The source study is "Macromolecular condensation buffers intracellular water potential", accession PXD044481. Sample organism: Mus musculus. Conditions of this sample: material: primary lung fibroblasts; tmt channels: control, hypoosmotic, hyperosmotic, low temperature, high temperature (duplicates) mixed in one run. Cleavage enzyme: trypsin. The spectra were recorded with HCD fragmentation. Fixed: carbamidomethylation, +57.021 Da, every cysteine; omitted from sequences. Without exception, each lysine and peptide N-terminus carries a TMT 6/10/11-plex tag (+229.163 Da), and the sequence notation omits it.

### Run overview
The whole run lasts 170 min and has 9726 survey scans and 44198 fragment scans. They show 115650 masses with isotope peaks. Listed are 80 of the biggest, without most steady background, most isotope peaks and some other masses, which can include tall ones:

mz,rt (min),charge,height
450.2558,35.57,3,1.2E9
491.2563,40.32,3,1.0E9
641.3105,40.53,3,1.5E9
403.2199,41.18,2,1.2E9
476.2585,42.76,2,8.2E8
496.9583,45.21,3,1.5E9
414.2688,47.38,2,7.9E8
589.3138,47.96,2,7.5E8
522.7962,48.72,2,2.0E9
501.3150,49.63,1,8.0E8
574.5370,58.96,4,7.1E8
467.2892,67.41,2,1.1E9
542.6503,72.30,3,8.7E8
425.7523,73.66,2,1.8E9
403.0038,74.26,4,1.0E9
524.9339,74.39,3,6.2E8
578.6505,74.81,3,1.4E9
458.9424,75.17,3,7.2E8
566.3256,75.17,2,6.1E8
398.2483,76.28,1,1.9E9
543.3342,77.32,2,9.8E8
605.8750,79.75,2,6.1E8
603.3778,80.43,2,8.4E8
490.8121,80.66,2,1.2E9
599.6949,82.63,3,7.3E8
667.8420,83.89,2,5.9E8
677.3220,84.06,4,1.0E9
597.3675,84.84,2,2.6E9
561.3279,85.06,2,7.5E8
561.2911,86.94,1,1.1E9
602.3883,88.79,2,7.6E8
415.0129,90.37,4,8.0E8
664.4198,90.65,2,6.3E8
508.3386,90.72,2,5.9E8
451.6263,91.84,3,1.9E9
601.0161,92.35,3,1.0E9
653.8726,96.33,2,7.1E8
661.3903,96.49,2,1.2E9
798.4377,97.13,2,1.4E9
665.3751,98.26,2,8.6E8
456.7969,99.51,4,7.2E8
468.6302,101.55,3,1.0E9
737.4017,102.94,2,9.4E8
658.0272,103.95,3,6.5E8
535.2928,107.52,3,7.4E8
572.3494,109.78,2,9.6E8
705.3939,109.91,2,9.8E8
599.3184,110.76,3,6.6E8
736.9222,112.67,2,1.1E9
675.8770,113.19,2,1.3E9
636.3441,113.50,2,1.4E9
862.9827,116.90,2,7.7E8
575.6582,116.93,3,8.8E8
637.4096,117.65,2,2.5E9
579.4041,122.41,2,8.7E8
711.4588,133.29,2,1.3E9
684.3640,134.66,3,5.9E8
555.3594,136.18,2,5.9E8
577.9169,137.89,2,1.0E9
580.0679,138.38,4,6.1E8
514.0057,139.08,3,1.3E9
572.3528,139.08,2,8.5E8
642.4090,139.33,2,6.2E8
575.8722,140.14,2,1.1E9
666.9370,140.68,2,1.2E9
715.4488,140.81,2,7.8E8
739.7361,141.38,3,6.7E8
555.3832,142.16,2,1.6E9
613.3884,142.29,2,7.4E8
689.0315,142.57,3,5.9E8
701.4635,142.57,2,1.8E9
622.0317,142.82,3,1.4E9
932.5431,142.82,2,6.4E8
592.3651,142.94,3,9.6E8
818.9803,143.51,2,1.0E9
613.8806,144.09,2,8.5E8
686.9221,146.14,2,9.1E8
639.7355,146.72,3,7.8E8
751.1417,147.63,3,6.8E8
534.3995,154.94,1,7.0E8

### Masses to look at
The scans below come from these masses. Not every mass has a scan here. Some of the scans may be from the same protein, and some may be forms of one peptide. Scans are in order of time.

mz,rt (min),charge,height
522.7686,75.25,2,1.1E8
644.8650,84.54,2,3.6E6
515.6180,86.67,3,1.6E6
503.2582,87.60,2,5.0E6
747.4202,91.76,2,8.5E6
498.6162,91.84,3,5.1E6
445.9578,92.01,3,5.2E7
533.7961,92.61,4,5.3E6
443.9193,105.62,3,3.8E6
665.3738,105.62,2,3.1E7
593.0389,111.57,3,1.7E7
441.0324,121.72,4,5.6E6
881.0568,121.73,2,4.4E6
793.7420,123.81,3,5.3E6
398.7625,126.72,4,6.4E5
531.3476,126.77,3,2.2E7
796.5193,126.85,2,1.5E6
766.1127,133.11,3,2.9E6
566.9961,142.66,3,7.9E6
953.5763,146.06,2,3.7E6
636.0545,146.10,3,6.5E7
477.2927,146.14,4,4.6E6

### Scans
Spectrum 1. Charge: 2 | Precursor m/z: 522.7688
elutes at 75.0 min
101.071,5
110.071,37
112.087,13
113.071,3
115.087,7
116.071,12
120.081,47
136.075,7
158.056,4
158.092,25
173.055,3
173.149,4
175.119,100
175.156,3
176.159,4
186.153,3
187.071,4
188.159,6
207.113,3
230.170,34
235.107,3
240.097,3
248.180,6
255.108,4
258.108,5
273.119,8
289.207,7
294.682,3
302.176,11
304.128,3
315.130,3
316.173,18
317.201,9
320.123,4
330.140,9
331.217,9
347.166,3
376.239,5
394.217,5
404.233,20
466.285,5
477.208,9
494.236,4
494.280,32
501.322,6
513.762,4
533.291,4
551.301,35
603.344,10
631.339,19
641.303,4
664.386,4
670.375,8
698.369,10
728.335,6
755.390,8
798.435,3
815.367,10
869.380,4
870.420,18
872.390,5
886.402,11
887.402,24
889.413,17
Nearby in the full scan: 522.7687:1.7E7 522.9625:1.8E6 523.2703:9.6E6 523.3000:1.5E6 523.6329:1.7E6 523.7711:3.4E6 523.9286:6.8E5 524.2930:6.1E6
Leading candidate: SSFFGDR
Certainty: very strong
From: ATP-dependent RNA helicase DDX3X (Ddx3x, Q62167)
Explained peaks: 175.12 -> y1 +R | 347.17 -> y3 +GD | 494.24 -> y4 +F | 641.30 -> y5 +F | 728.34 -> y6 +S | 317.20 -> b1 +S | 404.23 -> b2 +S | 551.30 -> b3 +F | 698.37 -> b4 +F | 755.39 -> b5 +G | 870.42 -> b6 +D | 158.09 -> y1-NH3 | 273.12 -> y2-NH3 | 330.14 -> y3-NH3 | 477.21 -> y4-NH3 | 533.29 -> b3-H2O | 289.21 -> a1 | 376.24 -> a2 | 670.38 -> a4 | 513.76 -> p-H2O(2+) | 173.06 -> GD internal | 207.11 -> SF-CO internal | 235.11 -> SF internal | 320.12 -> FGD internal | 112.09 -> imm(R-NH3) | 120.08 -> imm(F) | 230.17 -> whole tag

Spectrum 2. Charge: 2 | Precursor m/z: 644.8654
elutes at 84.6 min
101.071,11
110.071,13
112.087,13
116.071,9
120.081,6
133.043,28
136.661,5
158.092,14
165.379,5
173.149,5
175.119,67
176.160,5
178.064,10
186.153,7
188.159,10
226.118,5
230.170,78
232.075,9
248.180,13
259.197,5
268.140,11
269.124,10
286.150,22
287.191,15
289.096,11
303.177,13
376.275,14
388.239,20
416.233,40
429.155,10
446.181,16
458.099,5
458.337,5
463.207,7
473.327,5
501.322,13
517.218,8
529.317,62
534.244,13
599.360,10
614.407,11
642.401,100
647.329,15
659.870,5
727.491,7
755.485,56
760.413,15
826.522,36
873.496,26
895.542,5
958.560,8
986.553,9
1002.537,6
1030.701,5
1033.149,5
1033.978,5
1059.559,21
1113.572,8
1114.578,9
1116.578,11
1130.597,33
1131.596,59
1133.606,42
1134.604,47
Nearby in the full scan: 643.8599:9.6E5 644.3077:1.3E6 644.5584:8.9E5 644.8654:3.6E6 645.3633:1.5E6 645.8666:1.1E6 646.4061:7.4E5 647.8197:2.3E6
Leading candidate: GELLLACQR
Certainty: very strong
From: A-kinase anchor protein 9 (Akap9, Q70FJ1)
Explained peaks: 175.12 -> y1 +R | 303.18 -> y2 +Q | 463.21 -> y3 +C | 534.24 -> y4 +A | 647.33 -> y5 +L | 760.41 -> y6 +L | 873.50 -> y7 +L | 1002.54 -> y8 +E | 287.19 -> b1 +G | 416.23 -> b2 +E | 529.32 -> b3 +L | 642.40 -> b4 +L | 755.49 -> b5 +L | 826.52 -> b6 +A | 986.55 -> b7 +C | 158.09 -> y1-NH3 | 286.15 -> y2-NH3 | 446.18 -> y3-NH3 | 517.22 -> y4-NH3 | 259.20 -> a1 | 388.24 -> a2 | 501.32 -> a3 | 614.41 -> a4 | 727.49 -> a5 | 958.56 -> a7 | 232.08 -> AC internal | 289.10 -> CQ internal | 101.07 -> imm(Q) | 112.09 -> imm(R-NH3) | 133.04 -> imm(C(cam)) | 230.17 -> whole tag

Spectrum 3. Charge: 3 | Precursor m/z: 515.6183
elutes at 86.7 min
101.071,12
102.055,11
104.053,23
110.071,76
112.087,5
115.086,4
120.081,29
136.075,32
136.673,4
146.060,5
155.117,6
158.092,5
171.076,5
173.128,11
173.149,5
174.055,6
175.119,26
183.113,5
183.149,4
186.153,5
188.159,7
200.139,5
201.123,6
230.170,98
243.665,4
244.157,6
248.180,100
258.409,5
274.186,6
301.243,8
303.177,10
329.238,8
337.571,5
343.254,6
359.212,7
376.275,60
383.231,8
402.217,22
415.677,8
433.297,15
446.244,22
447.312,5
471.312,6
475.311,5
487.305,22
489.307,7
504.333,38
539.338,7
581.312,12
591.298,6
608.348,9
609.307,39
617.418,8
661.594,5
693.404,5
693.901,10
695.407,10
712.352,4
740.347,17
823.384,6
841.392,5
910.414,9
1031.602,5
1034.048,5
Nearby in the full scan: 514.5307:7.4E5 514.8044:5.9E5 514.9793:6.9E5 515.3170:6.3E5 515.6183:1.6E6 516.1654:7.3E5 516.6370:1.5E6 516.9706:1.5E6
Leading candidate: ESYMTSLQK
Certainty: very strong
From: A-kinase anchor protein 9 (Akap9, Q70FJ1)
Explained peaks: 376.28 -> y1 +K | 504.33 -> y2 +Q | 617.42 -> y3 +L | 359.21 -> b1 +E | 446.24 -> b2 +S | 609.31 -> b3 +Y | 740.35 -> b4 +M | 841.39 -> b5 +T | 487.31 -> y2-NH3 | 244.16 -> y2-NH3(2+) | 591.30 -> b3-H2O | 823.38 -> b5-H2O | 910.41 -> b6-H2O | 581.31 -> a3 | 712.35 -> a4 | 101.07 -> imm(Q) | 102.06 -> imm(E) | 104.05 -> imm(M) | 136.08 -> imm(Y) | 230.17 -> whole tag

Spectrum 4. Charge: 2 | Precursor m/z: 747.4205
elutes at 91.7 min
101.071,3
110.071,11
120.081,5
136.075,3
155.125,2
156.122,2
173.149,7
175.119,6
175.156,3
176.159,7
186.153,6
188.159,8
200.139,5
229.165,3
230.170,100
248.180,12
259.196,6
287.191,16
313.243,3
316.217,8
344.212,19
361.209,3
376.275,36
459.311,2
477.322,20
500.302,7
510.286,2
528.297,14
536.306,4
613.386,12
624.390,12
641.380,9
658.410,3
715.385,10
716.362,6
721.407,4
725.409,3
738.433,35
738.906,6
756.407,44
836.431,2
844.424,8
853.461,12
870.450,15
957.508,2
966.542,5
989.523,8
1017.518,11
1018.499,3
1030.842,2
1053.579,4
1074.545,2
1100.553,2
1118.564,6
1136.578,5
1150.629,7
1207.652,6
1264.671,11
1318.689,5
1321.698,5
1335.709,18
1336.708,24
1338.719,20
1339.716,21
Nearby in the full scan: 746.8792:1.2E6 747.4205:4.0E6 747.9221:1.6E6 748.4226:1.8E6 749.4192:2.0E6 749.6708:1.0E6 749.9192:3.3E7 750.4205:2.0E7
Leading candidate: GGPSLDNFTK
Certainty: very strong
From: Sciellin (Scel, Q9EQG3)
Explained peaks: 376.28 -> y1 +K | 477.32 -> y2 +T | 624.39 -> y3 +F | 738.43 -> y4 +N | 853.46 -> y5 +D | 966.54 -> y6 +L | 1053.58 -> y7 +S | 1150.63 -> y8 +P | 1207.65 -> y9 +G | 287.19 -> b1 +G | 344.21 -> b2 +G | 528.30 -> b4 +PS | 641.38 -> b5 +L | 756.41 -> b6 +D | 870.45 -> b7 +N | 1017.52 -> b8 +F | 1118.56 -> b9 +T | 459.31 -> y2-H2O | 721.41 -> y4-NH3 | 836.43 -> y5-NH3 | 510.29 -> b4-H2O | 1100.55 -> b9-H2O | 259.20 -> a1 | 316.22 -> a2 | 500.30 -> a4 | 613.39 -> a5 | 989.52 -> a8 | 738.91 -> p-NH3(2+) | 120.08 -> imm(F) | 230.17 -> whole tag

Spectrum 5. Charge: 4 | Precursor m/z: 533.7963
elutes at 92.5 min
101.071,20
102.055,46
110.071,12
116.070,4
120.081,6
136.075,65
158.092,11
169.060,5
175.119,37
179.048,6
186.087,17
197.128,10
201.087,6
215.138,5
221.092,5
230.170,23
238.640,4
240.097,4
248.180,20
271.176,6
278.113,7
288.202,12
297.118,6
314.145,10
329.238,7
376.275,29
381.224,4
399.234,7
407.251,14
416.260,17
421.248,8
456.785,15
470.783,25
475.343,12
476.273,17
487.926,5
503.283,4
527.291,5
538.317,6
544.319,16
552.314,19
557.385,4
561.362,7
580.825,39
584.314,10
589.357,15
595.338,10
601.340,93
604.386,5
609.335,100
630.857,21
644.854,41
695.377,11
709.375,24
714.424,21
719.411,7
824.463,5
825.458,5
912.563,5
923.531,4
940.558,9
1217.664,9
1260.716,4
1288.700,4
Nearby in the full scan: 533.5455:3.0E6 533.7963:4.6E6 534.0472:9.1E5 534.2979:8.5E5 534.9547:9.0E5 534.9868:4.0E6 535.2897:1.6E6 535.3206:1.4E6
Leading candidate: VRPCVVYGGAEIGQQIR as its M+1 isotope
Certainty: very strong
From: ATP-dependent RNA helicase DDX3X (Ddx3x, Q62167)
Explained peaks: 175.12 -> y1 +R | 288.20 -> y2 +I | 416.26 -> y3 +Q | 544.32 -> y4 +Q | 601.34 -> y5 +G | 714.42 -> y6 +I | 695.38 -> y13(2+) | 329.24 -> b1 +V | 421.25 -> b5(2+) | 940.56 -> b6 +V | 470.78 -> b6(2+) | 552.31 -> b7(2+) +Y | 580.83 -> b8(2+) +G | 1217.66 -> b9 +G | 609.34 -> b9(2+) | 1288.70 -> b10 +A | 644.85 -> b10(2+) | 709.38 -> b11(2+) +E | 158.09 -> y1-NH3 | 271.18 -> y2-NH3 | 399.23 -> y3-NH3 | 527.29 -> y4-NH3 | 584.31 -> y5-NH3 | 825.46 -> y7-H2O | 824.46 -> b5-NH3 | 923.53 -> b6-NH3 | 912.56 -> a6 | 186.09 -> GQ internal | 201.09 -> AE internal | 221.09 -> YG internal | 278.11 -> YGG internal | 314.15 -> GQQ internal | 101.07 -> imm(Q) | 102.06 -> imm(E) | 136.08 -> imm(Y) | 230.17 -> whole tag

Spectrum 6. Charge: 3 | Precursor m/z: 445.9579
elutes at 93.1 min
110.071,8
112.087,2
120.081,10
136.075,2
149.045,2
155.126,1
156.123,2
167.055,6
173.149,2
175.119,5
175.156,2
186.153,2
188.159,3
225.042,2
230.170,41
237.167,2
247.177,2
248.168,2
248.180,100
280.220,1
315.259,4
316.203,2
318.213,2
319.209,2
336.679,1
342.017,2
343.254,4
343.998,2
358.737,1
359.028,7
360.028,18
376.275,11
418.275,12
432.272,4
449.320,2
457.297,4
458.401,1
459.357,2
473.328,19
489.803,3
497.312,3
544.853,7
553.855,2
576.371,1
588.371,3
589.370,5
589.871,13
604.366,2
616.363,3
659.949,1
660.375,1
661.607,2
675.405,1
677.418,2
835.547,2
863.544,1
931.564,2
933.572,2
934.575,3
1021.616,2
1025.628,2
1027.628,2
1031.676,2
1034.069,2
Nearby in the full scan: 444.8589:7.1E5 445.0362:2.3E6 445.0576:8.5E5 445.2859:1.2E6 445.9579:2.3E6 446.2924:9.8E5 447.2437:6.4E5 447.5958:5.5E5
Leading candidate: unidentified

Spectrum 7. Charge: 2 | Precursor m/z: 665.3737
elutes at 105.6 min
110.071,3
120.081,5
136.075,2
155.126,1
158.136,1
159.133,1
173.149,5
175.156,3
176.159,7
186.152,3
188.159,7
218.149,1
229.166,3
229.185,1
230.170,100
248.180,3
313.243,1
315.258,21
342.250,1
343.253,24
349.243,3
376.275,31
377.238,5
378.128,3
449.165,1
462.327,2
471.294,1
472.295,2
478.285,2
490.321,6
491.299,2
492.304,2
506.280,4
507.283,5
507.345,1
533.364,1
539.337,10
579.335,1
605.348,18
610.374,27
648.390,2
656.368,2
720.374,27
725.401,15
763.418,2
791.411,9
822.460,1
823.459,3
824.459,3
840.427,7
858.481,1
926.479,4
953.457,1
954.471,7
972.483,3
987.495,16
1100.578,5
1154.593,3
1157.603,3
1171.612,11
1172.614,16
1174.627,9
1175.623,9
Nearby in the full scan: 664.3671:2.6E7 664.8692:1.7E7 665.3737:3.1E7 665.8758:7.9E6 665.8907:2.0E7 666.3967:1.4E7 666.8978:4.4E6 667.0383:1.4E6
Leading candidate: IFDDAYK
Certainty: very strong
From: Vesicle-fusing ATPase (Nsf, P46460)
Explained peaks: 376.28 -> y1 +K | 539.34 -> y2 +Y | 610.37 -> y3 +A | 725.40 -> y4 +D | 840.43 -> y5 +D | 987.50 -> y6 +F | 343.25 -> b1 +I | 490.32 -> b2 +F | 605.35 -> b3 +D | 720.37 -> b4 +D | 791.41 -> b5 +A | 954.47 -> b6 +Y | 315.26 -> a1 | 462.33 -> a2 | 763.42 -> a5 | 926.48 -> a6 | 656.37 -> p-H2O(2+) | 378.13 -> FDD internal | 449.17 -> FDDA internal | 120.08 -> imm(F) | 136.08 -> imm(Y) | 230.17 -> whole tag

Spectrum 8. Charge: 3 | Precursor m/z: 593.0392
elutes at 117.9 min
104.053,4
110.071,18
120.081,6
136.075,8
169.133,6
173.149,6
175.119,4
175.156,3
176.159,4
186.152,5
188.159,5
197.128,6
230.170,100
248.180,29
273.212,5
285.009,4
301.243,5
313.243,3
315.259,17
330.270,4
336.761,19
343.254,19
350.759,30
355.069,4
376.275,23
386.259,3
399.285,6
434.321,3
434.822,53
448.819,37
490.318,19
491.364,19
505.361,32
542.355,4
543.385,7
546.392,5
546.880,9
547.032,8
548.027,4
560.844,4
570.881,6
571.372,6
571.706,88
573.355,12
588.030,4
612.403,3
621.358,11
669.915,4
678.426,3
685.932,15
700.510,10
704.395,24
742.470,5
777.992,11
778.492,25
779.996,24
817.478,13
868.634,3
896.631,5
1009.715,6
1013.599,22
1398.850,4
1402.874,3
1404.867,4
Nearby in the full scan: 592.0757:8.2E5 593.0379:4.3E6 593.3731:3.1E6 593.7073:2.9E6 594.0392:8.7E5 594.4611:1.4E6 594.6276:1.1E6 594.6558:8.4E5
Leading candidate: IKPVLM(ox)MNK
Certainty: moderate
Next best: IKPVLMM(ox)NK (very weak)
The doubt is over which residue is modified.
From: Elongation factor 2 (Eef2, P58252)
Explained peaks for the leading candidate: 376.28 -> y1 +K | 490.32 -> y2 +N | 621.36 -> y3 +M | 343.25 -> b1 +I | 700.51 -> b2 +K | 350.76 -> b2(2+) | 399.29 -> b3(2+) +P | 896.63 -> b4 +V | 448.82 -> b4(2+) | 1009.72 -> b5 +L | 505.36 -> b5(2+) | 704.40 -> y4-CH4SO | 817.48 -> y5-CH4SO | 1013.60 -> y7-CH4SO | 315.26 -> a1 | 868.63 -> a4 | 571.71 -> p-CH4SO(3+) | 104.05 -> imm(M) | 230.17 -> whole tag

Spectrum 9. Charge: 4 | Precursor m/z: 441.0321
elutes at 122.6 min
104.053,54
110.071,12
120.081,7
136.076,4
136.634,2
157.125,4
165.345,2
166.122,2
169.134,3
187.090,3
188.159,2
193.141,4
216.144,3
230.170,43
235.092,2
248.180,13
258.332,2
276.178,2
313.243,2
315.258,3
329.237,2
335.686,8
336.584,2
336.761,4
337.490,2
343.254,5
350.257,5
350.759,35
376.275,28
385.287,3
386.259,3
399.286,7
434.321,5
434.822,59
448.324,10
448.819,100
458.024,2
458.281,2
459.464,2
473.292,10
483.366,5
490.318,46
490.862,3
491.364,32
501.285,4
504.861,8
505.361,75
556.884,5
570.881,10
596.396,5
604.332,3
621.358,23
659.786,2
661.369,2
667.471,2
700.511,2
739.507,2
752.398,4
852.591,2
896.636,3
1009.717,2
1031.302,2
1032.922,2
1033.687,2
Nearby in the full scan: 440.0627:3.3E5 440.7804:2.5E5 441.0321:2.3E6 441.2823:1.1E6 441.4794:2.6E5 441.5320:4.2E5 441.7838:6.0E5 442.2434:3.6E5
Leading candidate: IKPVLMMNK
Certainty: very strong
From: Elongation factor 2 (Eef2, P58252)
Explained peaks: 376.28 -> y1 +K | 490.32 -> y2 +N | 621.36 -> y3 +M | 752.40 -> y4 +M | 343.25 -> b1 +I | 700.51 -> b2 +K | 350.76 -> b2(2+) | 399.29 -> b3(2+) +P | 896.64 -> b4 +V | 448.82 -> b4(2+) | 1009.72 -> b5 +L | 505.36 -> b5(2+) | 570.88 -> b6(2+) +M | 473.29 -> y2-NH3 | 604.33 -> y3-NH3 | 315.26 -> a1 | 667.47 -> KPVL internal | 104.05 -> imm(M) | 230.17 -> whole tag

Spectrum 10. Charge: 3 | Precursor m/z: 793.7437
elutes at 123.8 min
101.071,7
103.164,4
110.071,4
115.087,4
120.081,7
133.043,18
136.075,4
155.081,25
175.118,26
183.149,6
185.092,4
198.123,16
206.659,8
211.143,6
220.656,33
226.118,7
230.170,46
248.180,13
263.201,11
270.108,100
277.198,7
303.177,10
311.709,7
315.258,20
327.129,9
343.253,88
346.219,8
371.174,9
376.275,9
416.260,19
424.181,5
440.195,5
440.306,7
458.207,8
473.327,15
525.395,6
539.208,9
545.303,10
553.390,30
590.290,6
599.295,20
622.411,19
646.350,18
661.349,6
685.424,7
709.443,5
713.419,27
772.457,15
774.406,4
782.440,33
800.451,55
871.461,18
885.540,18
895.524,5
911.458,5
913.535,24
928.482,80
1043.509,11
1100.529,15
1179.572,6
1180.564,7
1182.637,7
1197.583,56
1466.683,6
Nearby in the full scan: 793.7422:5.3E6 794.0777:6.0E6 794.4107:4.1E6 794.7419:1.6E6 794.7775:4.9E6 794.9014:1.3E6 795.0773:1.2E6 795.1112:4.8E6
Leading candidate: LPLCSLPGDPGDGPQTELQR
Certainty: very strong
From: Ataxin-7-like protein 3B (Atxn7l3b, Q3UD01)
Explained peaks: 175.12 -> y1 +R | 303.18 -> y2 +Q | 416.26 -> y3 +L | 545.30 -> y4 +E | 646.35 -> y5 +T | 774.41 -> y6 +Q | 871.46 -> y7 +P | 928.48 -> y8 +G | 1043.51 -> y9 +D | 1100.53 -> y10 +G | 1197.58 -> y11 +P | 599.30 -> y11(2+) | 1466.68 -> y14 +PGD | 343.25 -> b1 +L | 440.31 -> b2 +P | 553.39 -> b3 +L | 713.42 -> b4 +C | 800.45 -> b5 +S | 913.54 -> b6 +L | 1182.64 -> b9 +PGD | 911.46 -> y8-NH3 | 1179.57 -> y11-H2O | 1180.56 -> y11-NH3 | 590.29 -> y11-H2O(2+) | 782.44 -> b5-H2O | 895.52 -> b6-H2O | 315.26 -> a1 | 525.40 -> a3 | 685.42 -> a4 | 772.46 -> a5 | 885.54 -> a6 | 155.08 -> PG internal | 183.15 -> PL-CO internal | 198.12 -> PQ-CO internal | 211.14 -> PL internal | 226.12 -> PQ internal | 270.11 -> PGD internal | 327.13 -> GDPG internal | 371.17 -> PLC internal | 424.18 -> PGDPG internal | 458.21 -> PLCS internal | 539.21 -> PGDPGD internal | 101.07 -> imm(Q) | 133.04 -> imm(C(cam)) | 230.17 -> whole tag

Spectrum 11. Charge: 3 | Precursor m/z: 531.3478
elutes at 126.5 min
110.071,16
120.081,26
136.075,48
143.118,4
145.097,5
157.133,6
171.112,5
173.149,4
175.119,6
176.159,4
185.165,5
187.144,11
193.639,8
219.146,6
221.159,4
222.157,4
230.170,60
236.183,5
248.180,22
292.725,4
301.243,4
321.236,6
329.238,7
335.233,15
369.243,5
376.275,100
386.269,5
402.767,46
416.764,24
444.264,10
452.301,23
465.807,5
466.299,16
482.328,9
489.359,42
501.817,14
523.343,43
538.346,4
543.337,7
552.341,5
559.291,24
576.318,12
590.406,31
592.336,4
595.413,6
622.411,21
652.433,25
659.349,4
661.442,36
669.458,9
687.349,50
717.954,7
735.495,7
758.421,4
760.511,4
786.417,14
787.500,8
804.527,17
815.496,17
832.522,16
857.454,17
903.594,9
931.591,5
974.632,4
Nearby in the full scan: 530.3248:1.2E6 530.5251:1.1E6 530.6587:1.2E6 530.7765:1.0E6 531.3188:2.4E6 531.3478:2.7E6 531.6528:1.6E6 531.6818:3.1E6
Leading candidate: RLLGYVATLK
Certainty: very strong
From: Cold shock domain-containing protein E1 (Csde1, Q91W50)
Explained peaks: 376.28 -> y1 +K | 489.36 -> y2 +L | 590.41 -> y3 +T | 661.44 -> y4 +A | 760.51 -> y5 +V | 386.27 -> b1 +R | 193.64 -> b1(2+) | 669.46 -> b4 +LLG | 335.23 -> b4(2+) | 832.52 -> b5 +Y | 416.76 -> b5(2+) | 931.59 -> b6 +V | 466.30 -> b6(2+) | 501.82 -> b7(2+) +A | 552.34 -> b8(2+) +T | 482.33 -> b2-NH3 | 595.41 -> b3-NH3 | 652.43 -> b4-NH3 | 815.50 -> b5-NH3 | 543.34 -> b8-H2O(2+) | 804.53 -> a5 | 903.59 -> a6 | 143.12 -> LG-CO internal | 171.11 -> LG internal | 136.08 -> imm(Y) | 230.17 -> whole tag
Further peaks fit a co-eluting peptide: VDDQVAIVFK/3 at m/z 531.32, with 444.26 -> b2 | 523.34 -> y2 | 559.29 -> b3 | 622.41 -> y3 | 687.35 -> b4 | 735.50 -> y4 | 786.42 -> b5 | 857.45 -> b6

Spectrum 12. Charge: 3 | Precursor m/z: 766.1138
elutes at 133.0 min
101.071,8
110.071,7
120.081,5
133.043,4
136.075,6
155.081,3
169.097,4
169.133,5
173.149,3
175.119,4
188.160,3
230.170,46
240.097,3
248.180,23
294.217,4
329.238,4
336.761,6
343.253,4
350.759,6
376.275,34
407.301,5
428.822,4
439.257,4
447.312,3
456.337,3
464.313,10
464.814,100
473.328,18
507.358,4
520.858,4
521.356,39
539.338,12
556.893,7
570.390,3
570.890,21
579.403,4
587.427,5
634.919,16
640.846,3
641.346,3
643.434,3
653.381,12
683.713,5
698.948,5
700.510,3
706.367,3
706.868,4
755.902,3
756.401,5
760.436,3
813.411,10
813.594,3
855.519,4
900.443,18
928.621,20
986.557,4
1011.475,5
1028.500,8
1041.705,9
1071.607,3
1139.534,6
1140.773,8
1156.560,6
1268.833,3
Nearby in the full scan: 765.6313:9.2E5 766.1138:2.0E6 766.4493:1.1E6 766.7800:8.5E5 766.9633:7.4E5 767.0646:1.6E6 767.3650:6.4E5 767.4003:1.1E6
Leading candidate: KLLDLVQQSCNYK
Certainty: very strong
From: NHP2-like protein 1 (Snu13, Q9D0T1)
Explained peaks: 376.28 -> y1 +K | 539.34 -> y2 +Y | 653.38 -> y3 +N | 813.41 -> y4 +C | 900.44 -> y5 +S | 1028.50 -> y6 +Q | 1156.56 -> y7 +Q | 587.43 -> b1 +K | 294.22 -> b1(2+) | 700.51 -> b2 +L | 350.76 -> b2(2+) | 813.59 -> b3 +L | 407.30 -> b3(2+) | 928.62 -> b4 +D | 464.81 -> b4(2+) | 1041.71 -> b5 +L | 521.36 -> b5(2+) | 1140.77 -> b6 +V | 570.89 -> b6(2+) | 1268.83 -> b7 +Q | 634.92 -> b7(2+) | 698.95 -> b8(2+) +Q | 1011.48 -> y6-NH3 | 1139.53 -> y7-NH3 | 760.44 -> p-NH3(3+) | 101.07 -> imm(Q) | 133.04 -> imm(C(cam)) | 136.08 -> imm(Y) | 230.17 -> whole tag

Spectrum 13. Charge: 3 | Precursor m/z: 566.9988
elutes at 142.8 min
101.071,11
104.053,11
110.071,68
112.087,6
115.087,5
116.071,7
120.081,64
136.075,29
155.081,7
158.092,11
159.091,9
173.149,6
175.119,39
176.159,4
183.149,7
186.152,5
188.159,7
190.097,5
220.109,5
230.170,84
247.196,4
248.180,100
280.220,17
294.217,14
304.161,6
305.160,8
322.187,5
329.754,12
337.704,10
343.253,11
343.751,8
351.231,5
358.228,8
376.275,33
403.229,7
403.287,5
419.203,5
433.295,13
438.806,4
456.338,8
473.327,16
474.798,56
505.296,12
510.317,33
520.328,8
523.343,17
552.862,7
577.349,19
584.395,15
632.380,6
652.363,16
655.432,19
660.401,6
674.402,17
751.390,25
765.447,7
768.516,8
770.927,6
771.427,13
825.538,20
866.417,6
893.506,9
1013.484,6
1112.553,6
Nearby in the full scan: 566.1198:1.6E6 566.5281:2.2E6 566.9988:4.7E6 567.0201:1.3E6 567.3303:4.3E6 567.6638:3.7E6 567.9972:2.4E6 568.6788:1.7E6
Leading candidate: KVFDAIMNFR
Certainty: very strong
From: Elongation factor 2 (Eef2, P58252)
Explained peaks: 175.12 -> y1 +R | 322.19 -> y2 +F | 751.39 -> y6 | 866.42 -> y7 +D | 1013.48 -> y8 +F | 1112.55 -> y9 +V | 294.22 -> b1(2+) +K | 343.75 -> b2(2+) +V | 474.80 -> b4(2+) +FD | 510.32 -> b5(2+) +A | 632.38 -> b7(2+) +IM | 158.09 -> y1-NH3 | 305.16 -> y2-NH3 | 419.20 -> y3-NH3 | 104.05 -> imm(M) | 112.09 -> imm(R-NH3) | 120.08 -> imm(F) | 230.17 -> whole tag

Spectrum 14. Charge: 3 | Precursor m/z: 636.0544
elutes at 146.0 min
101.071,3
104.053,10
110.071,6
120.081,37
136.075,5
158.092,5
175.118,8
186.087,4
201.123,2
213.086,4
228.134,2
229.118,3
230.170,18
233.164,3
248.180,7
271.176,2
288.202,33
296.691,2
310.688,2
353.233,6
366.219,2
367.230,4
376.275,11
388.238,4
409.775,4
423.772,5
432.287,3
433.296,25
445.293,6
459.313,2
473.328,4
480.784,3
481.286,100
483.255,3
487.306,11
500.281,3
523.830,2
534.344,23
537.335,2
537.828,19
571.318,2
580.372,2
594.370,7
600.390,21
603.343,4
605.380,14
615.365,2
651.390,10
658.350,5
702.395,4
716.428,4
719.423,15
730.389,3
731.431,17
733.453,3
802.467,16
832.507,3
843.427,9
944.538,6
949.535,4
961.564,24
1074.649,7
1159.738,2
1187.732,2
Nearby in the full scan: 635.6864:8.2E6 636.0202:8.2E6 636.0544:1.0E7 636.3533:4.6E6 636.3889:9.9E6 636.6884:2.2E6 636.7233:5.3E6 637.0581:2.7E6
Leading candidate: RSFLLDLLNATGK
Certainty: very strong
From: ATP-dependent RNA helicase DDX3X (Ddx3x, Q62167) (or a close relative)
Explained peaks: 376.28 -> y1 +K | 433.30 -> y2 +G | 534.34 -> y3 +T | 605.38 -> y4 +A | 719.42 -> y5 +N | 832.51 -> y6 +L | 310.69 -> b3(2+) +RSF | 733.45 -> b4 +L | 367.23 -> b4(2+) | 423.77 -> b5(2+) +L | 961.56 -> b6 +D | 481.29 -> b6(2+) | 1074.65 -> b7 +L | 537.83 -> b7(2+) | 1187.73 -> b8 +L | 594.37 -> b8(2+) | 651.39 -> b9(2+) +N | 702.40 -> y5-NH3 | 603.34 -> b3-NH3 | 716.43 -> b4-NH3 | 944.54 -> b6-NH3 | 1159.74 -> a8 | 158.09 -> NA-CO internal | 186.09 -> NA internal | 201.12 -> LD-CO internal | 228.13 -> LN internal | 229.12 -> LD internal | 120.08 -> imm(F) | 230.17 -> whole tag

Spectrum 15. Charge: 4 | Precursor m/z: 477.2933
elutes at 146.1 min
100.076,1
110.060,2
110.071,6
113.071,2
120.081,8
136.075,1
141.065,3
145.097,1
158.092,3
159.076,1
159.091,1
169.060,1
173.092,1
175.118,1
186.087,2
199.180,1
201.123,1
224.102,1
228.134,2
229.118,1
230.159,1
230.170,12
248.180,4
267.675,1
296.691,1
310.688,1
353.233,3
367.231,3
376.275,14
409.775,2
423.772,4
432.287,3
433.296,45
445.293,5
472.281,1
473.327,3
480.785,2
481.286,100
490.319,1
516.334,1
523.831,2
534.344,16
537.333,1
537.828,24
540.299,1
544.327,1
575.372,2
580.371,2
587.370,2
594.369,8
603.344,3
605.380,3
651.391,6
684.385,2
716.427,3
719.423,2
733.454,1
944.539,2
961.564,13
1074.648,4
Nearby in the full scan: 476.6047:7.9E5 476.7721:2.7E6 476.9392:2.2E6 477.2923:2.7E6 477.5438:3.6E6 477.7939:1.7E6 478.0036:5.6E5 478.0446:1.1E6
The same neutral mass as scan 14, at another charge and at about the same time. Recurring here: scan 14's b7(2+), b8(2+), b9(2+), y1, y2, y3, y4 and y5.
Leading candidate: RSFLLDLLNATGK
Certainty: very strong
From: ATP-dependent RNA helicase DDX3X (Ddx3x, Q62167) (or a close relative)
Explained peaks: 376.28 -> y1 +K | 433.30 -> y2 +G | 534.34 -> y3 +T | 267.68 -> y3(2+) | 605.38 -> y4 +A | 719.42 -> y5 +N | 310.69 -> b3(2+) +RSF | 733.45 -> b4 +L | 367.23 -> b4(2+) | 423.77 -> b5(2+) +L | 961.56 -> b6 +D | 481.29 -> b6(2+) | 1074.65 -> b7 +L | 537.83 -> b7(2+) | 594.37 -> b8(2+) +L | 651.39 -> b9(2+) +N | 516.33 -> y3-H2O | 587.37 -> y4-H2O | 603.34 -> b3-NH3 | 716.43 -> b4-NH3 | 944.54 -> b6-NH3 | 472.28 -> b6-H2O(2+) | 141.07 -> TG-H2O internal | 145.10 -> AT-CO internal | 158.09 -> NA-CO internal | 159.08 -> TG internal | 173.09 -> AT internal | 186.09 -> NA internal | 201.12 -> LD-CO internal | 228.13 -> LN internal | 229.12 -> LD internal | 120.08 -> imm(F) | 230.17 -> whole tag

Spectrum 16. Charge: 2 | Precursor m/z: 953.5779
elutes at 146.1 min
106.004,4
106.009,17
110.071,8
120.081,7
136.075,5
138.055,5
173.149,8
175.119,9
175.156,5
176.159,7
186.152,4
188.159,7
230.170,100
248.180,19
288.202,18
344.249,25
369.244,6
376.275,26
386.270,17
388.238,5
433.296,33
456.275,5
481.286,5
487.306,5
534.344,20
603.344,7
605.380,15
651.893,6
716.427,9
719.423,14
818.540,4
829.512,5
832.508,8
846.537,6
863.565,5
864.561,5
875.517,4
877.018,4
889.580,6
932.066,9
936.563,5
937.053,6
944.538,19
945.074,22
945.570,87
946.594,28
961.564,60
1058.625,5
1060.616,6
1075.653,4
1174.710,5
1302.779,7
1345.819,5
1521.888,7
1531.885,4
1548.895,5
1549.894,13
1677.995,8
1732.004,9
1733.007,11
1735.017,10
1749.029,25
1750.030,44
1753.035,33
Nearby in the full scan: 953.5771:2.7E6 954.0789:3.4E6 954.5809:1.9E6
The same neutral mass as scan 14, at another charge and at about the same time. The peaks in common include scan 14's b6, b6(2+), y1, y2, y3, y4, y5 and y6.
Leading candidate: RSFLLDLLNATGK
Certainty: very strong
From: ATP-dependent RNA helicase DDX3X (Ddx3x, Q62167) (or a close relative)
Explained peaks: 376.28 -> y1 +K | 433.30 -> y2 +G | 534.34 -> y3 +T | 605.38 -> y4 +A | 719.42 -> y5 +N | 832.51 -> y6 +L | 1060.62 -> y8 +DL | 386.27 -> b1 +R | 846.54 -> b5 | 961.56 -> b6 +D | 481.29 -> b6(2+) | 456.28 -> b2-NH3 | 603.34 -> b3-NH3 | 716.43 -> b4-NH3 | 829.51 -> b5-NH3 | 944.54 -> b6-NH3 | 818.54 -> a5 | 120.08 -> imm(F) | 230.17 -> whole tag

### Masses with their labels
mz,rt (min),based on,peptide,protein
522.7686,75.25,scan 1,SSFFGDR,Ddx3x
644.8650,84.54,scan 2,GELLLACQR,Akap9
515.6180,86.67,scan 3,ESYMTSLQK,Akap9
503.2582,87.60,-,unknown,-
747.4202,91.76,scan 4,GGPSLDNFTK,Scel
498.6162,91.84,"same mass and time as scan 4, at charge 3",GGPSLDNFTK,Scel
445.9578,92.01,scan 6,unknown,-
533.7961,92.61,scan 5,VRPCVVYGGAEIGQQIR as its M+1 isotope,Ddx3x
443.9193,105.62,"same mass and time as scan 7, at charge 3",IFDDAYK,Nsf
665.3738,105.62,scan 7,IFDDAYK,Nsf
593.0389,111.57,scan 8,IKPVLM(ox)MNK (site uncertain),Eef2
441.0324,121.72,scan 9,IKPVLMMNK,Eef2
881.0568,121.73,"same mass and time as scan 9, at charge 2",IKPVLMMNK,Eef2
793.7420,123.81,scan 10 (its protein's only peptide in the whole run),LPLCSLPGDPGDGPQTELQR,Atxn7l3b (rests on one peptide)
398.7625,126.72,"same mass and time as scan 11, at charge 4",RLLGYVATLK,Csde1
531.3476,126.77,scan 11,RLLGYVATLK,Csde1
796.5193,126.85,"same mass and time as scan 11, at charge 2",RLLGYVATLK,Csde1
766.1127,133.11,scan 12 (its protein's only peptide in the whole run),KLLDLVQQSCNYK,Snu13 (rests on one peptide)
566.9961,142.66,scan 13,KVFDAIMNFR,Eef2
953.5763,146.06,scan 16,RSFLLDLLNATGK,Ddx3x (or a close relative)
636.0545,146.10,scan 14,RSFLLDLLNATGK,Ddx3x (or a close relative)
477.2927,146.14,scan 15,RSFLLDLLNATGK,Ddx3x (or a close relative)

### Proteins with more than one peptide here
- Scans 1, 5, 14, 15 and 16: 3 peptides of ATP-dependent RNA helicase DDX3X (Ddx3x, Q62167). These scans cover residues 82-88, 295-311 and 428-440 of its 662 residues. 1 of the peptides could also come from a close relative.
- Scans 2 and 3: 2 peptides of A-kinase anchor protein 9 (Akap9, Q70FJ1). These scans cover residues 2626-2634 and 2917-2925 of its 3797 residues.
- Scans 8, 9 and 13: 2 peptides of Elongation factor 2 (Eef2, P58252). These scans cover residues 151-159 and 299-308 of its 858 residues.